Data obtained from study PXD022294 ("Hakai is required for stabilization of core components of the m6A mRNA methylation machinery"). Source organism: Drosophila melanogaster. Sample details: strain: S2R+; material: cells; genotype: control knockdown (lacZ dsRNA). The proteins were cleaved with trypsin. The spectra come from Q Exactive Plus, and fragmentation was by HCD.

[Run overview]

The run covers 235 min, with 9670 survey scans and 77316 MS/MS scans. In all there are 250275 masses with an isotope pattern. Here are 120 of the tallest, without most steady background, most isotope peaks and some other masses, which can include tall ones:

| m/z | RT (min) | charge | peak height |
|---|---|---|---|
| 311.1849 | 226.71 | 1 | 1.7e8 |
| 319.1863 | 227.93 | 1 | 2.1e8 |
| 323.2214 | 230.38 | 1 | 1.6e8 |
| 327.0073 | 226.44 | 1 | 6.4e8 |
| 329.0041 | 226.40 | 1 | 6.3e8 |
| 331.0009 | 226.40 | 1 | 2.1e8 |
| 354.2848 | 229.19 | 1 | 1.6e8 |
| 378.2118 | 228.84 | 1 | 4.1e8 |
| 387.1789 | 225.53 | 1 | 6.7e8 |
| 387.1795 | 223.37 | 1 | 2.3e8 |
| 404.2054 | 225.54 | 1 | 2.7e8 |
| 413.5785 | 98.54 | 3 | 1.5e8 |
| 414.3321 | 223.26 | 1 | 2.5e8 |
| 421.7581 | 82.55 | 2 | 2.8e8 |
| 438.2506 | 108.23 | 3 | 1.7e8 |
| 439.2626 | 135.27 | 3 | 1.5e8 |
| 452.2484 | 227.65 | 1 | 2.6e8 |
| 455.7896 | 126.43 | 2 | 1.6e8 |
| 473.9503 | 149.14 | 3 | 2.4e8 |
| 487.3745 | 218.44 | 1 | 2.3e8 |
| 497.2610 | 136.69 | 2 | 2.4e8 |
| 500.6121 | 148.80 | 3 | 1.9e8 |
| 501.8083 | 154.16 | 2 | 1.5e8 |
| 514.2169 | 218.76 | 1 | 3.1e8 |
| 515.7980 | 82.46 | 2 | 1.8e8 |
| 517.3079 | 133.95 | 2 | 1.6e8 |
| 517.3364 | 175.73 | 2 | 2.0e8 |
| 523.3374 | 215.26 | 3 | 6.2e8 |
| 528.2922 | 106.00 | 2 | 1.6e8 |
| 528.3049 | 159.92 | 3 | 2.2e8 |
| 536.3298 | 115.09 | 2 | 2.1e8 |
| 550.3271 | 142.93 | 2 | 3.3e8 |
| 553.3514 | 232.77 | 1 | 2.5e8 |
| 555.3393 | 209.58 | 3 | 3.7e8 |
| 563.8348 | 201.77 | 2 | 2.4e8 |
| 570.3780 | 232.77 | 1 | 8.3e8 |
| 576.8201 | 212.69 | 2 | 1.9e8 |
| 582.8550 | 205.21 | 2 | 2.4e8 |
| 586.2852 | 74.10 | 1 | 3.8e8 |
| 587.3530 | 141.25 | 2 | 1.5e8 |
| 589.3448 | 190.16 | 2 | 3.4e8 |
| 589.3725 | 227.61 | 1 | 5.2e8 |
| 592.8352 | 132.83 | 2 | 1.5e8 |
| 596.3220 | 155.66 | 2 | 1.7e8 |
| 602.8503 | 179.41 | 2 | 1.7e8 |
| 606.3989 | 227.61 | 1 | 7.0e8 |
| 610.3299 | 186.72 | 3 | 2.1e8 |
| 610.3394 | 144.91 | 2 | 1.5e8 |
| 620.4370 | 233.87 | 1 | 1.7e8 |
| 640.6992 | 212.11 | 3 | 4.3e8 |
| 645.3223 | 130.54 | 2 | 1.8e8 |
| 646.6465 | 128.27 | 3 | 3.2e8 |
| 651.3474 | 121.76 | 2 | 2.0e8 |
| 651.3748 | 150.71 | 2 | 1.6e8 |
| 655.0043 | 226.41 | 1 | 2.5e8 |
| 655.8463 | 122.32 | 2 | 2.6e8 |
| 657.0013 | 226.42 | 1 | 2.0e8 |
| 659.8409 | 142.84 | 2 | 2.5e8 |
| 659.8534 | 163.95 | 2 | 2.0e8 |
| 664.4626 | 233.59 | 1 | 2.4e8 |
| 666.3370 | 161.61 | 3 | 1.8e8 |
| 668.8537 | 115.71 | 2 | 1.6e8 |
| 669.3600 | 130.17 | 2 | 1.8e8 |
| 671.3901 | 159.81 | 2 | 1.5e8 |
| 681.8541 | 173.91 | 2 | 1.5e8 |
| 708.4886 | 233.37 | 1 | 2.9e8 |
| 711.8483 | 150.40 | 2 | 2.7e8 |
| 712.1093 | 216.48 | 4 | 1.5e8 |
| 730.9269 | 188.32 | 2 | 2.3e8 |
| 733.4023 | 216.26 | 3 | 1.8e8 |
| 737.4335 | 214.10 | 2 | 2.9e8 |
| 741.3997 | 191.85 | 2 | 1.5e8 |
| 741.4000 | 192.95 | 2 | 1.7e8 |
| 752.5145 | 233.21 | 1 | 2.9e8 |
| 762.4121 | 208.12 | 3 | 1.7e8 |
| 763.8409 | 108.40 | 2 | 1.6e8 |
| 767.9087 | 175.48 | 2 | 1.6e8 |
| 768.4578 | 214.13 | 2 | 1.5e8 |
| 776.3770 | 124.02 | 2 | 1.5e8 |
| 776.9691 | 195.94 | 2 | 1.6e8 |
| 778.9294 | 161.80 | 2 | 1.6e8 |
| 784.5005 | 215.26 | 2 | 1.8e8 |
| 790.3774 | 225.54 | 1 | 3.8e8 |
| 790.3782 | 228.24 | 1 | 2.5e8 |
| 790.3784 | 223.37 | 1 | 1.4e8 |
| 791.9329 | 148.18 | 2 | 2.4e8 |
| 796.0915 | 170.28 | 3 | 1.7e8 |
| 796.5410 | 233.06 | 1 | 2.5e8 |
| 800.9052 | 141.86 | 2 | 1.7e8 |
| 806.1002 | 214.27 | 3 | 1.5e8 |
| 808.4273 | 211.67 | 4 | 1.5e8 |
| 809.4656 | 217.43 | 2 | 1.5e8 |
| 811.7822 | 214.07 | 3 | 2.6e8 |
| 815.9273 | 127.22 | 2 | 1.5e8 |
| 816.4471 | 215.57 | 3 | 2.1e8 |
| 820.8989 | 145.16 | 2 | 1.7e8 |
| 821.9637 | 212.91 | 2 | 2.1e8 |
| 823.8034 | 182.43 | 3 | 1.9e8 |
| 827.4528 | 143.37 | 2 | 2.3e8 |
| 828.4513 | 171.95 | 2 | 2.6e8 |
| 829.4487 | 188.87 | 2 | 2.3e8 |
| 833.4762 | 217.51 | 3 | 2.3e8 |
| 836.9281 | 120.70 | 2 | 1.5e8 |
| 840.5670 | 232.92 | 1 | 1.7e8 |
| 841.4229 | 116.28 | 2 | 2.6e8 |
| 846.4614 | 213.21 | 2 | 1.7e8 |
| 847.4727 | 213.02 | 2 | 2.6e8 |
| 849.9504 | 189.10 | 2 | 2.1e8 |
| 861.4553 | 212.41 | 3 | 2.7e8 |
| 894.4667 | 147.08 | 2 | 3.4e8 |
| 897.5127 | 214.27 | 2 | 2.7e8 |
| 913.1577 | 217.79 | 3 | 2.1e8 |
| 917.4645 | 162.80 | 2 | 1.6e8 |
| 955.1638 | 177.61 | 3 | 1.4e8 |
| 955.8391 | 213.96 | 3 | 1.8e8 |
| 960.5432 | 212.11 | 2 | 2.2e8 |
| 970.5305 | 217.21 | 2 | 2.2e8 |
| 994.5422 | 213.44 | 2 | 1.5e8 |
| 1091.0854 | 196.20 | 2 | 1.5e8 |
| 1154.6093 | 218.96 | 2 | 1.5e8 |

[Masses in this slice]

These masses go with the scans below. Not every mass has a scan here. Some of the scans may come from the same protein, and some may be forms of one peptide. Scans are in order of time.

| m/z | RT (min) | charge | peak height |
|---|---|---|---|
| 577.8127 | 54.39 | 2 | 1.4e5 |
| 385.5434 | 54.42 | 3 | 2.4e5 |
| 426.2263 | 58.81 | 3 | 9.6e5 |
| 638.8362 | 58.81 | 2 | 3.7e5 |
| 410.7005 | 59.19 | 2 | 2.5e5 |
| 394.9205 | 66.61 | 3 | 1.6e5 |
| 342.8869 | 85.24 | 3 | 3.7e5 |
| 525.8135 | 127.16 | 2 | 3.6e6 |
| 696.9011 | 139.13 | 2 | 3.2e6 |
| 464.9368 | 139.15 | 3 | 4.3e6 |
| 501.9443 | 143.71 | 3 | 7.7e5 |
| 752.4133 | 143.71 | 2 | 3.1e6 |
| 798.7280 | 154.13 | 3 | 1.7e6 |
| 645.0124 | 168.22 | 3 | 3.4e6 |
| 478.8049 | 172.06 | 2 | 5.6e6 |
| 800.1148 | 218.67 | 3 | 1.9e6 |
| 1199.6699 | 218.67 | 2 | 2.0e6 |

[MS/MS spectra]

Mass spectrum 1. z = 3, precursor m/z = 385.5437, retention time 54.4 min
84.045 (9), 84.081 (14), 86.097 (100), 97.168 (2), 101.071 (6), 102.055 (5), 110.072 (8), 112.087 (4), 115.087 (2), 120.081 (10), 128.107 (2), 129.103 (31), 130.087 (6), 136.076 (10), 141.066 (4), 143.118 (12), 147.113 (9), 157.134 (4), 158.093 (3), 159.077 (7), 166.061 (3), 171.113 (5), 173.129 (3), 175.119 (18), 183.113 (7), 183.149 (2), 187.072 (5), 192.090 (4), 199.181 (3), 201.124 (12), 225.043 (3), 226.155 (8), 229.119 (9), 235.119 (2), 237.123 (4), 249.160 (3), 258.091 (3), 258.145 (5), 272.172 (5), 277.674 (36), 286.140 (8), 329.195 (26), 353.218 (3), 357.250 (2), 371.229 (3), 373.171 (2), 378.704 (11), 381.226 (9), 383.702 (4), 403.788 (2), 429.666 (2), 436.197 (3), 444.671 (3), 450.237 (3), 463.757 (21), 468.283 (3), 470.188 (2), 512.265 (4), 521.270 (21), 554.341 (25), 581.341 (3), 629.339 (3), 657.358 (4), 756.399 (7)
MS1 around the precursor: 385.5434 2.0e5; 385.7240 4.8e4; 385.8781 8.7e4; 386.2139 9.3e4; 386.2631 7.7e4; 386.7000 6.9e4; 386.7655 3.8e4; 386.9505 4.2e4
Peak assignments: 86.097: imm(L/I), 277.674: y5^2, 329.195: y3, 554.341: y5, 463.757: y9^2, 521.270: y10^2, 175.119: y1, 84.081: imm(K-17), 143.118: internal-GI-28, 201.124: a2, 378.704: y7^2, 229.119: b2, 226.155: internal-PK, 286.140: b3, 756.399: y7, 171.113: internal-GI, 258.145: a3, 112.087: imm(R-17), 512.265: y10-18^2, 158.093: y1-17, 373.171: internal-DGIS
Possible peptides: {"LDGISDPKPGR": 0.99}
Source protein: Integrator complex subunit 4 (IntS4, Q9W3E1)

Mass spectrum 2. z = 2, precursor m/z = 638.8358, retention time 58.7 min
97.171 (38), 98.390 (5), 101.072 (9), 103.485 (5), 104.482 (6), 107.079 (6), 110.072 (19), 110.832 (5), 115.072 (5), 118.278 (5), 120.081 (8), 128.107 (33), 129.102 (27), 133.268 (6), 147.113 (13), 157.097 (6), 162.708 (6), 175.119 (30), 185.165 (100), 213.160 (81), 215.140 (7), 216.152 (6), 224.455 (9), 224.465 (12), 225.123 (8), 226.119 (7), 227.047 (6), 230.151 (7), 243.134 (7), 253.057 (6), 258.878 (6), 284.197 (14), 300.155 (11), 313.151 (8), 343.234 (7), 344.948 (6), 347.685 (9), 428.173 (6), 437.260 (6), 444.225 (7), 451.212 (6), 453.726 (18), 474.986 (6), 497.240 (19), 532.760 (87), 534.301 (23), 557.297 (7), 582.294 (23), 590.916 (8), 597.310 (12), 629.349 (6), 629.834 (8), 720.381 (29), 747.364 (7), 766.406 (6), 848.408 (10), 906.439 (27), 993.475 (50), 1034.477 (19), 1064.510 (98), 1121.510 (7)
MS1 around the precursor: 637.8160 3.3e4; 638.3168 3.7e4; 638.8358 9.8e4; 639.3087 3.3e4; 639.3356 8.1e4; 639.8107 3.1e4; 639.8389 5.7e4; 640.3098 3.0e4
Peak assignments: 185.165: a2, 1064.510: y10, 532.760: y10^2, 213.160: b2, 993.475: y9, 175.119: y1, 720.381: y6, 906.439: y8, 534.301: y5, 582.294: y11^2, 497.240: y9^2, 453.726: y8^2, 284.197: b3, 629.834: p-18^2, 557.297: b6
Possible peptides: {"LVASGEWSSGKR": 0.99}
Source protein: Integrator complex subunit 4 (IntS4, Q9W3E1)

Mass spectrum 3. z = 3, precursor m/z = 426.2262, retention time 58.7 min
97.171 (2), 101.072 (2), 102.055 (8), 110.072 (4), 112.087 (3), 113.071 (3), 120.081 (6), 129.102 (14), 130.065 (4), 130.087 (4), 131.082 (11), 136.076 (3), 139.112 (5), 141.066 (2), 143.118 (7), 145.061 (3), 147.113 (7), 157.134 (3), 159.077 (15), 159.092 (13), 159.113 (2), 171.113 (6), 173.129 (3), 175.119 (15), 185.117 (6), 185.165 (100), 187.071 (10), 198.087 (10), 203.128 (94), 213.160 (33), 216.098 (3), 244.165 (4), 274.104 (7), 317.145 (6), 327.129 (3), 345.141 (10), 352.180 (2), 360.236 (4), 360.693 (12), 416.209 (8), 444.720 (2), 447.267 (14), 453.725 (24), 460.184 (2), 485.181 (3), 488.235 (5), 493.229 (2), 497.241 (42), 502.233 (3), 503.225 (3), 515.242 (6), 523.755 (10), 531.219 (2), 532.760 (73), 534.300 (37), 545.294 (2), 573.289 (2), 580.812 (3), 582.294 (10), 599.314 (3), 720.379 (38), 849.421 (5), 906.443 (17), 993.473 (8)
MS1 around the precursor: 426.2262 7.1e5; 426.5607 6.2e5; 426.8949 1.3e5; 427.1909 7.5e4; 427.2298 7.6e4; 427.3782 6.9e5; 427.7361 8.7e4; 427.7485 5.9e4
The same neutral mass as scan 2, in a different charge state and at about the same time. The peaks in common include that scan's y5, y6, y8, y8^2, y9, y9^2, y10^2 and y11^2.
Peak assignments: 185.165: a2, 532.760: y10^2, 497.241: y9^2, 720.379: y6, 534.300: y5, 213.160: b2, 453.725: y8^2, 906.443: y8, 175.119: y1, 159.077: internal-AS, 447.267: y4, 159.092: imm(W), 360.693: y6^2, 131.082: internal-AS-28, 582.294: y11^2, 198.087: internal-ASG-18, 345.141: internal-ASGE, 523.755: y10-18^2, 187.071: internal-GE, 993.473: y9, 102.055: imm(E), 416.209: y7-18^2, 143.118: internal-VA-28, 274.104: internal-SGE, 171.113: internal-VA, 488.235: y9-18^2, 849.421: y7, 360.236: y3, 112.087: imm(R-17), 216.098: internal-ASG, 145.061: internal-SG, 141.066: internal-AS-18, 352.180: y6-17^2, 460.184: internal-SGEW, 573.289: y11-18^2, 444.720: y8-18^2
Possible peptides: {"LVASGEWSSGKR": 0.99}
Source protein: Integrator complex subunit 4 (IntS4, Q9W3E1)

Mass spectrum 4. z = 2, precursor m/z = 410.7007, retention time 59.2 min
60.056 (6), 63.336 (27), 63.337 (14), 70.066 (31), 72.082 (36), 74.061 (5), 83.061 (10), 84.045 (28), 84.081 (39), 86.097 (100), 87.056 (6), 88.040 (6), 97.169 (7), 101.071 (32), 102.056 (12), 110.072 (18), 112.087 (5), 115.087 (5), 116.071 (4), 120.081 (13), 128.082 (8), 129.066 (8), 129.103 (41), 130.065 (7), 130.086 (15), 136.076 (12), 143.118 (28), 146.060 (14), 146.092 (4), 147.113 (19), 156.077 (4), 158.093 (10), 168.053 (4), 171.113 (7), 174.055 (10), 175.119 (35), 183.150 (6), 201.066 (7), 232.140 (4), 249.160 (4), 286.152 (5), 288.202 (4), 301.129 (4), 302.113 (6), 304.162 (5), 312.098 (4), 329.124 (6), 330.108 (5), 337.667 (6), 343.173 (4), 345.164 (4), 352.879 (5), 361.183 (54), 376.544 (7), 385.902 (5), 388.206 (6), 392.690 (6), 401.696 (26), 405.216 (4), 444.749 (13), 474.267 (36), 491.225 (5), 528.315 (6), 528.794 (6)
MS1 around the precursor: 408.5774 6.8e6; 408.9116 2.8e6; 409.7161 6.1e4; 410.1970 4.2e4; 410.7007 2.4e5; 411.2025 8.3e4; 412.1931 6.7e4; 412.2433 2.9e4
Peak assignments: none made
Possible peptides: unassigned

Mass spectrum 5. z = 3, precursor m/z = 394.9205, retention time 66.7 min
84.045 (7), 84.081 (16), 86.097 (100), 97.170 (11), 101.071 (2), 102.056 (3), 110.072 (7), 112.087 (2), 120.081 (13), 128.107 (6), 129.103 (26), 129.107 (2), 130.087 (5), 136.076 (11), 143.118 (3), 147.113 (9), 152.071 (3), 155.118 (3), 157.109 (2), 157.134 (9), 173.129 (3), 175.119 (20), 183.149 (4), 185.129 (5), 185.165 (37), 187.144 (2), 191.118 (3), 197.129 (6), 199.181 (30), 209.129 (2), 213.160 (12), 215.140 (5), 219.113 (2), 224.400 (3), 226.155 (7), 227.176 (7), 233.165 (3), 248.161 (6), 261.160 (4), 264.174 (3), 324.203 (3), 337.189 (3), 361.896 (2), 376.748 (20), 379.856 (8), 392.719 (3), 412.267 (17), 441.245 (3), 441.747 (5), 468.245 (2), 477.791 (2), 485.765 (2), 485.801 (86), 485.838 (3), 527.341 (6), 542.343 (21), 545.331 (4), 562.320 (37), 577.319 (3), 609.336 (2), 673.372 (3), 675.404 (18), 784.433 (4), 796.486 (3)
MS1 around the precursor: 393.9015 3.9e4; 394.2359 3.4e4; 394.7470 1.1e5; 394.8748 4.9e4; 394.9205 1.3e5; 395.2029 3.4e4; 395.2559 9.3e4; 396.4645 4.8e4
Peak assignments: 86.097: imm(L/I), 485.801: y8^2, 185.165: a2, 542.343: y9^2, 376.748: y6^2, 175.119: y1, 412.267: y7^2, 84.081: imm(K-17), 120.081: imm(F), 213.160: b2, 226.155: internal-PK, 197.129: internal-PV, 527.341: y4, 261.160: internal-LF, 324.203: y8^3, 233.165: internal-LF-28, 191.118: internal-FA-28, 264.174: y4^2, 219.113: internal-FA, 361.896: y9^3, 112.087: imm(R-17), 157.109: y1-18
Possible peptides: {"VLFAPKPVRR": 0.99}
Source protein: Integrator complex subunit 4 (IntS4, Q9W3E1)

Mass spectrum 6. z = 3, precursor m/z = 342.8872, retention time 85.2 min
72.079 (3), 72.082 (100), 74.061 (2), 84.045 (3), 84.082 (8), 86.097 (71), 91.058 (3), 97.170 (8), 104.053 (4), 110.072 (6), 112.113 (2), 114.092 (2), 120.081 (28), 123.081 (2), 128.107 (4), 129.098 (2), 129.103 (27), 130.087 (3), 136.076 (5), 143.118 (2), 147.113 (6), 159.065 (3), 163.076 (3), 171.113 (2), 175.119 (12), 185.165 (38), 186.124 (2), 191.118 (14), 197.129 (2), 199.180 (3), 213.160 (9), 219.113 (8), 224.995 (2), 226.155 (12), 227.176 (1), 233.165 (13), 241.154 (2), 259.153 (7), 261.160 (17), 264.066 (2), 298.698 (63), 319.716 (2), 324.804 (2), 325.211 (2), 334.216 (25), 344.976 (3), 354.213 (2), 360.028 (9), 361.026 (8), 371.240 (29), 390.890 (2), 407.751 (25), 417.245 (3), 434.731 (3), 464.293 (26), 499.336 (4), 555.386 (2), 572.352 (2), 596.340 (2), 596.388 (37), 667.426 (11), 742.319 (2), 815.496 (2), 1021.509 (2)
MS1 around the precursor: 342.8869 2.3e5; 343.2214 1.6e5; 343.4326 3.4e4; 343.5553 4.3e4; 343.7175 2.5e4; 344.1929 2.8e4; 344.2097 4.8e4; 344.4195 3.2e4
Relative to scan 5, this peptide measures about 156.10 Da lighter. The peaks in common include that scan's b2 and y1. Moved by the same mass, divided by the ion's charge: scan 5's y4 to 371.240 (y3 here), y4^2 to 186.124 (y3^2 here), y6^2 to 298.698 (y5^2 here), y7^2 to 334.216 (y6^2 here), y8^2 to 407.751 (y7^2 here).
Peak assignments: 72.082: imm(V), 86.097: imm(L/I), 298.698: y5^2, 185.165: a2, 596.388: y5, 371.240: y3, 120.081: imm(F), 464.293: y8^2, 407.751: y7^2, 334.216: y6^2, 261.160: internal-LF, 191.118: internal-FA-28, 233.165: internal-LF-28, 226.155: internal-PK, 175.119: y1, 667.426: y6, 213.160: b2, 84.082: imm(K-17), 219.113: internal-FA, 499.336: y4, 197.129: internal-PV, 354.213: y3-17, 186.124: y3^2
Possible peptides: {"VLFAPKPVR": 0.99}
Source protein: Integrator complex subunit 4 (IntS4, Q9W3E1)

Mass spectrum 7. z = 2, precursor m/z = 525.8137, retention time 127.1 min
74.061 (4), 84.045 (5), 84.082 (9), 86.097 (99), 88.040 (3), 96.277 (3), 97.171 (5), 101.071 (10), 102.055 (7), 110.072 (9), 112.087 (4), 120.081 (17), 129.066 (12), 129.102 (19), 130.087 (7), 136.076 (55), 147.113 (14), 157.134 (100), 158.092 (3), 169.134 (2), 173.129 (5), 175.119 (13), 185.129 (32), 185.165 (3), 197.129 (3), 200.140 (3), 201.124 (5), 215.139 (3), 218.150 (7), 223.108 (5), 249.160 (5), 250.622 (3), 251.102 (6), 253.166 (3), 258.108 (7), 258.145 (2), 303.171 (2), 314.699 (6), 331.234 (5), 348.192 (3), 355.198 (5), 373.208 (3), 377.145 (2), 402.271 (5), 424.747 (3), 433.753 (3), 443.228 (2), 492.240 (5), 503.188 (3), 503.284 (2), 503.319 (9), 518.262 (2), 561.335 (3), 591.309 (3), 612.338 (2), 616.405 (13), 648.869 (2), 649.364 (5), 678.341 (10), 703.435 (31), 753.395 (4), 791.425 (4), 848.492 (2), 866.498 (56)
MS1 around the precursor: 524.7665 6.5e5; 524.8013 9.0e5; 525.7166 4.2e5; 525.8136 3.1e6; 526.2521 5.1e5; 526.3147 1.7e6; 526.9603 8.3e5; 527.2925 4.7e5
Peak assignments: 157.134: a2, 86.097: imm(L/I), 866.498: y8, 136.076: imm(Y), 185.129: b2, 703.435: y7, 129.102: y1-18, 147.113: y1, 616.405: y6, 503.319: y5, 84.082: imm(K-17), 218.150: y2, 130.087: y1-17, 251.102: internal-YS, 402.271: y4, 223.108: internal-YS-28, 331.234: y3, 201.124: y2-17, 74.061: imm(T), 433.753: y8^2, 197.129: internal-LT-18, 215.139: internal-LT, 200.140: y2-18, 424.747: y8-18^2, 373.208: internal-SLTA, 348.192: b3, 848.492: y8-18
Possible peptides: {"AIYSLTAIAK": 0.99}
Source protein: Integrator complex subunit 4 (IntS4, Q9W3E1)

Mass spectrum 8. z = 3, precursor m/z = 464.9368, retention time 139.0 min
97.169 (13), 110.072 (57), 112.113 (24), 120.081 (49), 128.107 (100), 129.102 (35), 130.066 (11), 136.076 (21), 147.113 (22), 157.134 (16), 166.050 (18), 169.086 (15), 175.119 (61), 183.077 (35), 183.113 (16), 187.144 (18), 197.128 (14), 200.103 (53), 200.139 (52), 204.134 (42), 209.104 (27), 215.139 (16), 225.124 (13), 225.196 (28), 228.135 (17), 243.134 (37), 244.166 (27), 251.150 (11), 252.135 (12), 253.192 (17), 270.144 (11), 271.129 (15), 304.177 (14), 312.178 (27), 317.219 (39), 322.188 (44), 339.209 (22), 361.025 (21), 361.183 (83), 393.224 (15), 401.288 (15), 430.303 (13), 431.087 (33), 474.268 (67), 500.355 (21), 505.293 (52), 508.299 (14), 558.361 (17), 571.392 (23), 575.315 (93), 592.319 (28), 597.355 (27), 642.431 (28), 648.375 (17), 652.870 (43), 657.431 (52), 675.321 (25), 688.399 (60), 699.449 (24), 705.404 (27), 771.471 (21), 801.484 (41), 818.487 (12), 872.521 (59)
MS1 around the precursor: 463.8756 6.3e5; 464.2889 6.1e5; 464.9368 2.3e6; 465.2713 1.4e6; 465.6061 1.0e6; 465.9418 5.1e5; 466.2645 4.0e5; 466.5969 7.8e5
Peak assignments: 575.315: y5, 361.183: y3, 474.268: y4, 175.119: y1, 688.399: y6, 872.521: y8, 110.072: imm(H), 200.103: b2, 505.293: y9^2, 322.188: internal-ALH, 652.870: y12-17^2, 801.484: y7, 183.077: b2-17, 592.319: b6, 705.404: b7, 209.104: internal-HA, 597.355: y11^2, 187.144: internal-LT-28, 215.139: internal-LT, 393.224: internal-ALHA, 508.299: b10-17^2, 197.128: internal-LT-18, 818.487: b8, 251.150: internal-LH
Possible peptides: {"AQALHALLTLGER": 0.99}
Source protein: Integrator complex subunit 4 (IntS4, Q9W3E1)

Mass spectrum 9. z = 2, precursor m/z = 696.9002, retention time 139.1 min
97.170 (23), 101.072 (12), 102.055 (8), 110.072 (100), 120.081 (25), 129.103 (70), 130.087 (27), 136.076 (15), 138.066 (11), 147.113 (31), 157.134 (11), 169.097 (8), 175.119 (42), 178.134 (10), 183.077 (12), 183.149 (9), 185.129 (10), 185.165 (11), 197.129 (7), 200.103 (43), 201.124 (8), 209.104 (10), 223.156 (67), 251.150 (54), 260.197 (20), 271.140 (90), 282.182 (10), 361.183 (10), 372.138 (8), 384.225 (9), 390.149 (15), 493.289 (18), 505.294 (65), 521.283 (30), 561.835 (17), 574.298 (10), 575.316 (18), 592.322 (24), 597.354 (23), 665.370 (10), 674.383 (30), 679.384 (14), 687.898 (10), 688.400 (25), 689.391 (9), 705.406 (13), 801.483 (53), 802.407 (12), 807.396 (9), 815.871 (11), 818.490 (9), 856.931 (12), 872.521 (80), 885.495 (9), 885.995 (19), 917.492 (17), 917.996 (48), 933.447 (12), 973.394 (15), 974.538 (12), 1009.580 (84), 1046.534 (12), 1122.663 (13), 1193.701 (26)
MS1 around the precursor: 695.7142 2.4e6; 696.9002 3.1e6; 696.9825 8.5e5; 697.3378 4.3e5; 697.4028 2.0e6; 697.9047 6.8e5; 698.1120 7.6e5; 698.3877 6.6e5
The same neutral mass as scan 8, in a different charge state and at about the same time. Recurring here: scan 8's y1, y3, y5, y6, y7, y8, y9^2 and y11^2.
Peak assignments: 110.072: imm(H), 271.140: b3, 1009.580: y9, 872.521: y8, 223.156: internal-LH-28, 505.294: y9^2, 251.150: internal-LH, 801.483: y7, 200.103: b2, 175.119: y1, 521.283: b5, 1193.701: y11, 688.400: y6, 592.322: b6, 597.354: y11^2, 493.289: a5, 575.316: y5, 561.835: y10^2, 1122.663: y10, 705.406: b7, 101.072: imm(Q), 183.077: b2-17, 157.134: internal-AL-28, 361.183: y3, 185.129: internal-AL, 687.898: p-18^2, 209.104: internal-HA, 384.225: b4, 818.490: b8, 102.055: imm(E)
Possible peptides: {"AQALHALLTLGER": 0.99}
Source protein: Integrator complex subunit 4 (IntS4, Q9W3E1)

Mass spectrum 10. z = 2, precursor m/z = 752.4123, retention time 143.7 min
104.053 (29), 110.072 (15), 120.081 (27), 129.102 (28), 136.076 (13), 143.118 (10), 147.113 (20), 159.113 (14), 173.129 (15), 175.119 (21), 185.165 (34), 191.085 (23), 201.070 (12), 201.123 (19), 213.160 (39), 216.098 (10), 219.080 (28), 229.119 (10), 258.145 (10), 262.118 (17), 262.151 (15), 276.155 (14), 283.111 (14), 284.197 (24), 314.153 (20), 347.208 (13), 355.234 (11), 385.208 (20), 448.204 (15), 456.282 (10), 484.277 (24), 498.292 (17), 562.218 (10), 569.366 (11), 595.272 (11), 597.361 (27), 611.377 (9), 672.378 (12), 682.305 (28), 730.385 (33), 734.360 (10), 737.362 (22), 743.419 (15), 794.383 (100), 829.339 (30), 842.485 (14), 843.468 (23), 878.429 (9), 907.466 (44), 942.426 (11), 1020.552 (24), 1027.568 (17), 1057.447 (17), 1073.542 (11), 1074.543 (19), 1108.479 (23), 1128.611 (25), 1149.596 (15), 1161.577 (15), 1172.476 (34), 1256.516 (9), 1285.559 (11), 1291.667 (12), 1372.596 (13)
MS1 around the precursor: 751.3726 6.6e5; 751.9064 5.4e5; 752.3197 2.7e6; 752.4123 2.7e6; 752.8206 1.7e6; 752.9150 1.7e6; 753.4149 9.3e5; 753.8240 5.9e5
Peak assignments: 794.383: y8, 907.466: y9, 213.160: b2, 185.165: a2, 730.385: y8-64, 104.053: imm(M), 597.361: b6, 1020.552: y10, 484.277: b5, 284.197: b3, 843.468: y9-64, 737.362: y7, 175.119: y1, 385.208: internal-LAAE, 1149.596: y11, 262.151: y2, 1291.667: y13, 569.366: a6, 355.234: b4, 456.282: a5, 258.145: internal-AVS
Possible peptides: {"VLAAELLGGM[Oxidation]TAVSR": 0.99}
Source protein: Integrator complex subunit 4 (IntS4, Q9W3E1)
Probably co-isolated: MSIDDIM[Oxidation]SFGDEK [z=2] - 147.113: y1, 219.080: b2, 276.155: y2, 448.204: y4, 562.218: b5, 595.272: y5, 682.305: y6, 829.339: y7, 942.426: y8, 1057.447: y9, 1172.476: y10, 1285.559: y11, 1372.596: y12

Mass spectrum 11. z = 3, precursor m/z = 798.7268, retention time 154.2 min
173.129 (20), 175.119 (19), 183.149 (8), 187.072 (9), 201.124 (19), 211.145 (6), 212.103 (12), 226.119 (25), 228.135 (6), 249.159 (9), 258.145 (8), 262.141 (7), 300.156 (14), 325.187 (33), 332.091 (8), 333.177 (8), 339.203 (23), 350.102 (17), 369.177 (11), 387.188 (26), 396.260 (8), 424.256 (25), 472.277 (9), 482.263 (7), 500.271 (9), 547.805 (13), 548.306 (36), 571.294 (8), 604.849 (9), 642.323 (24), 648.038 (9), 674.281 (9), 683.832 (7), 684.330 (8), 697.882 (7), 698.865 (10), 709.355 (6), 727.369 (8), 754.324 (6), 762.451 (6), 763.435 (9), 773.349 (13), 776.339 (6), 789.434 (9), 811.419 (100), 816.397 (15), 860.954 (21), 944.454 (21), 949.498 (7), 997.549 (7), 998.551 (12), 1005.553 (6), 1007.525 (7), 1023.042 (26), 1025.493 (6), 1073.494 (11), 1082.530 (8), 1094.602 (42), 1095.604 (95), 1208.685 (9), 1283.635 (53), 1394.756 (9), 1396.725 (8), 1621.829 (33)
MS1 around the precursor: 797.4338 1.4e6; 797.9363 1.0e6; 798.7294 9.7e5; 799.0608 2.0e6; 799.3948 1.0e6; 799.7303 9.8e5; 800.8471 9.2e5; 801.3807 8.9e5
Peak assignments: 811.419: y16^2, 1283.635: y13, 325.187: internal-PNL, 1621.829: y16, 1023.042: y20^2, 424.256: internal-PNLV, 339.203: internal-PQL, 944.454: y10, 860.954: y17^2, 175.119: y1, 350.102: b3, 816.397: y8, 300.156: internal-IEG, 773.349: b7, 1073.494: y11, 698.865: y14^2, 674.281: b6, 571.294: y5, 1396.725: y14, 332.091: b3-18, 709.355: b7-64
Possible peptides: {"DSM[Oxidation]PNLVPQLPIEGASSASATHR": 0.99}
Source protein: Integrator complex subunit 4 (IntS4, Q9W3E1)
Probably co-isolated: SLGELPPHVFAIADK [z=2] - 201.124: b2, 258.145: b3, 262.141: y2, 333.177: y3, 387.188: b4, 500.271: b5, 763.435: y7, 997.549: y9, 1094.602: y10

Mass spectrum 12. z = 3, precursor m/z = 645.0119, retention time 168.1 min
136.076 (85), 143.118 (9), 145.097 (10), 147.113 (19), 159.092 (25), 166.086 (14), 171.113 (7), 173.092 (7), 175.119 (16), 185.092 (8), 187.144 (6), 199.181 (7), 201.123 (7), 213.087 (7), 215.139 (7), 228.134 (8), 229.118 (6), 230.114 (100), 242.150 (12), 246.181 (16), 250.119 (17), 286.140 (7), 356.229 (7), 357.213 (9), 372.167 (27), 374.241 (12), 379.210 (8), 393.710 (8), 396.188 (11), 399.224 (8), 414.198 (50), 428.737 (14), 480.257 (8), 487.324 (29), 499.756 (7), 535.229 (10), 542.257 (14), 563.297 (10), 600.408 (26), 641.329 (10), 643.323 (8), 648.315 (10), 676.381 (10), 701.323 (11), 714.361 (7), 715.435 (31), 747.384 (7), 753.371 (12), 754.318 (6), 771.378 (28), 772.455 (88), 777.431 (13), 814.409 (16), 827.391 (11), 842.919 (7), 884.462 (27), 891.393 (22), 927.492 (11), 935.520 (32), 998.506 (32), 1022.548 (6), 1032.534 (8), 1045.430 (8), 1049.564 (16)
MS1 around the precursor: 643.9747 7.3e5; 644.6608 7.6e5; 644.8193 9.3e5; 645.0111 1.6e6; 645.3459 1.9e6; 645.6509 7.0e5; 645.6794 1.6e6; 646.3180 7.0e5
Peak assignments: 772.455: y7, 136.076: imm(Y), 998.506: b9, 935.520: y8, 715.435: y6, 487.324: y4, 771.378: b7, 884.462: b8, 600.408: y5, 147.113: y1, 246.181: y2, 1049.564: y9, 242.150: b2, 374.241: y3, 753.371: b7-18, 357.213: y3-17, 143.118: internal-GL-28, 228.134: internal-LN, 399.224: internal-GDIL, 1032.534: y9-17, 379.210: b3, 480.257: b4, 286.140: internal-GDI, 714.361: b6, 499.756: b9^2, 171.113: internal-GL, 356.229: y3-18, 201.123: internal-DI-28, 229.118: internal-DI
Possible peptides: {"LQHTFSGLNYGDILQVK": 0.99}
Source protein: Integrator complex subunit 4 (IntS4, Q9W3E1)
Probably co-isolated: NAWYLVGAPSPN [z=2] - 230.114: y2, 372.167: b3, 414.198: y4, 535.229: b4, 542.257: y6, 641.329: y7, 648.315: b5, 747.384: b6

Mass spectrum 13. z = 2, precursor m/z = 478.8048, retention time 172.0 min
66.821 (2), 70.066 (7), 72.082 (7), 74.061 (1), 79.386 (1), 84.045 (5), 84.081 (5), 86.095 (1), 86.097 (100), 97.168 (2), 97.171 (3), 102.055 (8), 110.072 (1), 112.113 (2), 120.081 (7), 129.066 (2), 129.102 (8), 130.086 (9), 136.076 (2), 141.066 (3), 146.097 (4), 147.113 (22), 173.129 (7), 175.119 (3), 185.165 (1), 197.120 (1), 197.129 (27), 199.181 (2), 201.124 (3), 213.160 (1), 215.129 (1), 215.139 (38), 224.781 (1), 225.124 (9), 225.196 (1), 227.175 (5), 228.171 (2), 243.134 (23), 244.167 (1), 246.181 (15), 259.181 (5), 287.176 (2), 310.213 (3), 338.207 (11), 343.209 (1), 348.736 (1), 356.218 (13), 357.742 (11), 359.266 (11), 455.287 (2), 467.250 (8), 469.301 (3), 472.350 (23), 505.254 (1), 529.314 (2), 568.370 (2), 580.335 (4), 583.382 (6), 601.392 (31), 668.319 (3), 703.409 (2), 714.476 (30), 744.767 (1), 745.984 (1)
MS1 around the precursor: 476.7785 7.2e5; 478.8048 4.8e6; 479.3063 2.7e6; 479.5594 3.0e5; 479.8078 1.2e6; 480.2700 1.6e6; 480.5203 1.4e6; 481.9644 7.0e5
Peak assignments: 86.097: imm(L/I), 215.139: a2, 601.392: y5, 714.476: y6, 243.134: b2, 472.350: y4, 147.113: y1, 246.181: y2, 356.218: b3, 359.266: y3, 338.207: b3-18, 357.742: y6^2, 130.086: y1-17, 225.124: b2-18, 102.055: a1, 467.250: b4-18, 129.102: y1-18, 72.082: imm(V), 583.382: y5-18, 84.045: imm(E-18), 227.175: internal-LL, 84.081: imm(K-17), 580.335: b5-18, 469.301: internal-LLEL, 199.181: internal-LL-28, 228.171: y2-18, 455.287: internal-ELLV, 348.736: y6-18^2, 213.160: internal-LV, 185.165: internal-LV-28
Possible peptides: {"ELLELLVK": 0.99}
Source protein: Integrator complex subunit 4 (IntS4, Q9W3E1)

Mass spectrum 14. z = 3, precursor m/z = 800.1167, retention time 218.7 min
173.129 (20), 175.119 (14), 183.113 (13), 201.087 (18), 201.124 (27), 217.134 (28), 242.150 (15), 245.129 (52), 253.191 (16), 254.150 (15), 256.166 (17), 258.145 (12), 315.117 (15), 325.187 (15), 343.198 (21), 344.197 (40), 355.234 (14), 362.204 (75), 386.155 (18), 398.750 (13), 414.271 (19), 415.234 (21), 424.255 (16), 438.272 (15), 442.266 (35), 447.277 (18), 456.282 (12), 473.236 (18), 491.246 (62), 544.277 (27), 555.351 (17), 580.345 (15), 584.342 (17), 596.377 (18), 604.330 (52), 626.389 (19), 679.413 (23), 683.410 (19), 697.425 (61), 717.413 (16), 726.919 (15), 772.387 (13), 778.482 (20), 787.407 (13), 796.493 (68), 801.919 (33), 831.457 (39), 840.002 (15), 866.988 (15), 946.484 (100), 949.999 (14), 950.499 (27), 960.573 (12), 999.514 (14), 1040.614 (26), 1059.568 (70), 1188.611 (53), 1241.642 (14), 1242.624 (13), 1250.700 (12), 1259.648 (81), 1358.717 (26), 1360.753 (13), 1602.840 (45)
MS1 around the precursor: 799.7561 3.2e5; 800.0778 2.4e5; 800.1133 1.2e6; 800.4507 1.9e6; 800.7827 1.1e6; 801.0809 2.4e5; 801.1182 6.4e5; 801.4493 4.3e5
Peak assignments: 946.484: y8, 1259.648: y11, 362.204: y3, 1059.568: y9, 796.493: b9, 491.246: y4, 697.425: b8, 1188.611: y10, 245.129: internal-PF, 604.330: y5, 1602.840: y14, 344.197: internal-VPF, 831.457: y7, 442.266: b5, 801.919: y14^2, 217.134: internal-PF-28, 201.124: b2, 544.277: internal-PFVAE, 1040.614: b11, 1358.717: y12, 679.413: b8-18, 415.234: internal-AVPF, 343.198: internal-TAGL, 778.482: b9-18, 173.129: a2, 626.389: b7, 414.271: a5, 201.087: internal-AE, 473.236: y4-18, 555.351: b6, 256.166: internal-IAA, 717.413: y6, 424.255: b5-18, 242.150: internal-AGL, 254.150: b3-18, 355.234: internal-AGLI, 1241.642: y11-18, 1242.624: y11-17, 183.113: b2-18, 258.145: y2-17
Possible peptides: {"VTAGLIAAVPFVAEIDNLLESQK": 0.90}
Source protein: Integrator complex subunit 4 (IntS4, Q9W3E1)

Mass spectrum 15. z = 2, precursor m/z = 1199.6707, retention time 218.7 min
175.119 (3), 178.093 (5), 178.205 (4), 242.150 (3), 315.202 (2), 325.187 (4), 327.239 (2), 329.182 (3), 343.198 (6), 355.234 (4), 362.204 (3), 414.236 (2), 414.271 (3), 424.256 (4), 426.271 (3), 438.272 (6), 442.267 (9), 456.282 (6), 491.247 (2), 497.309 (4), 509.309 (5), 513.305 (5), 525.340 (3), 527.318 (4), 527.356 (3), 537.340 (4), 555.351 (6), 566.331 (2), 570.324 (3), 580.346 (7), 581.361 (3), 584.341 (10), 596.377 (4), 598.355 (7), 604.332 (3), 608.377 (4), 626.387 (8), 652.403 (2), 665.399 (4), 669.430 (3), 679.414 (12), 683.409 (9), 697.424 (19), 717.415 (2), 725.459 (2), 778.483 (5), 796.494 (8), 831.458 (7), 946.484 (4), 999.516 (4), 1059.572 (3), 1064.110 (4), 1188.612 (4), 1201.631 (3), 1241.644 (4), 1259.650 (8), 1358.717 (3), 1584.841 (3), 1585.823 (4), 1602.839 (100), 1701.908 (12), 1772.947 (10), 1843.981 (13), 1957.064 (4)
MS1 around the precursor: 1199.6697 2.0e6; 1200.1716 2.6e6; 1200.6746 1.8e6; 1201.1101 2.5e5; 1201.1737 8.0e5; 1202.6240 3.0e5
Same neutral mass as scan 14, at another charge and at about the same time. The peaks in common include scan 14's y6, y7, y8, y9, y10, y11, y12 and y14.
Peak assignments: 1602.839: y14, 697.424: b8, 1843.981: y17, 1701.908: y15, 679.414: b8-18, 1772.947: y16, 442.267: b5, 796.494: b9, 1259.650: y11, 626.387: b7, 831.458: y7, 343.198: internal-TAGL, 555.351: b6, 778.483: b9-18, 424.256: b5-18, 355.234: internal-AGLI, 1188.612: y10, 537.340: b6-18, 946.484: y8, 1241.644: y11-18, 1585.823: y14-17, 608.377: b7-18, 1957.064: y18, 414.271: a5, 242.150: internal-AGL, 669.430: a8, 527.356: a6, 1059.572: y9, 362.204: y3, 1358.717: y12, 1584.841: y14-18, 329.182: b4, 604.332: y5, 491.247: y4, 717.415: y6
Possible peptides: {"VTAGLIAAVPFVAEIDNLLESQK": 0.99}
Source protein: Integrator complex subunit 4 (IntS4, Q9W3E1)

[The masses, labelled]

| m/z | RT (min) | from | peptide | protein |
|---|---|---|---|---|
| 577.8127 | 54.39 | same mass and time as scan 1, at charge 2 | LDGISDPKPGR | IntS4 |
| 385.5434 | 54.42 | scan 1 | LDGISDPKPGR | IntS4 |
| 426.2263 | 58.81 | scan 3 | LVASGEWSSGKR | IntS4 |
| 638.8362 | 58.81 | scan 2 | LVASGEWSSGKR | IntS4 |
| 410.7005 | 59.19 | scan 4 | unknown | - |
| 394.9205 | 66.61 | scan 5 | VLFAPKPVRR | IntS4 |
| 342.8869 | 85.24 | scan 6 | VLFAPKPVR | IntS4 |
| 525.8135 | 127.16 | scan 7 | AIYSLTAIAK | IntS4 |
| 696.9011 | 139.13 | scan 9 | AQALHALLTLGER | IntS4 |
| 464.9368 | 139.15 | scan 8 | AQALHALLTLGER | IntS4 |
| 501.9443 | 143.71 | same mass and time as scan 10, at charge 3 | VLAAELLGGM[Oxidation]TAVSR | IntS4 |
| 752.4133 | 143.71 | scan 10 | VLAAELLGGM[Oxidation]TAVSR | IntS4 |
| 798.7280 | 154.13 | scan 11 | DSM[Oxidation]PNLVPQLPIEGASSASATHR | IntS4 |
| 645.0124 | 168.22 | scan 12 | LQHTFSGLNYGDILQVK | IntS4 |
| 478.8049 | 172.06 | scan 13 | ELLELLVK | IntS4 |
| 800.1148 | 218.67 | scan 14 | VTAGLIAAVPFVAEIDNLLESQK | IntS4 |
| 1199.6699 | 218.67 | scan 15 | VTAGLIAAVPFVAEIDNLLESQK | IntS4 |

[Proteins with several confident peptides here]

- Scans 1, 2, 3, 5, 6, 7, 8, 9, 10, 11, 12, 13, 14 and 15: 11 peptides of Integrator complex subunit 4 (IntS4, Q9W3E1). These scans cover residues 106-113, 270-282, 357-371, 399-410, 488-497, 635-657, 757-773, 854-864, 910-932 and 1011-1020 of its 1022 residues.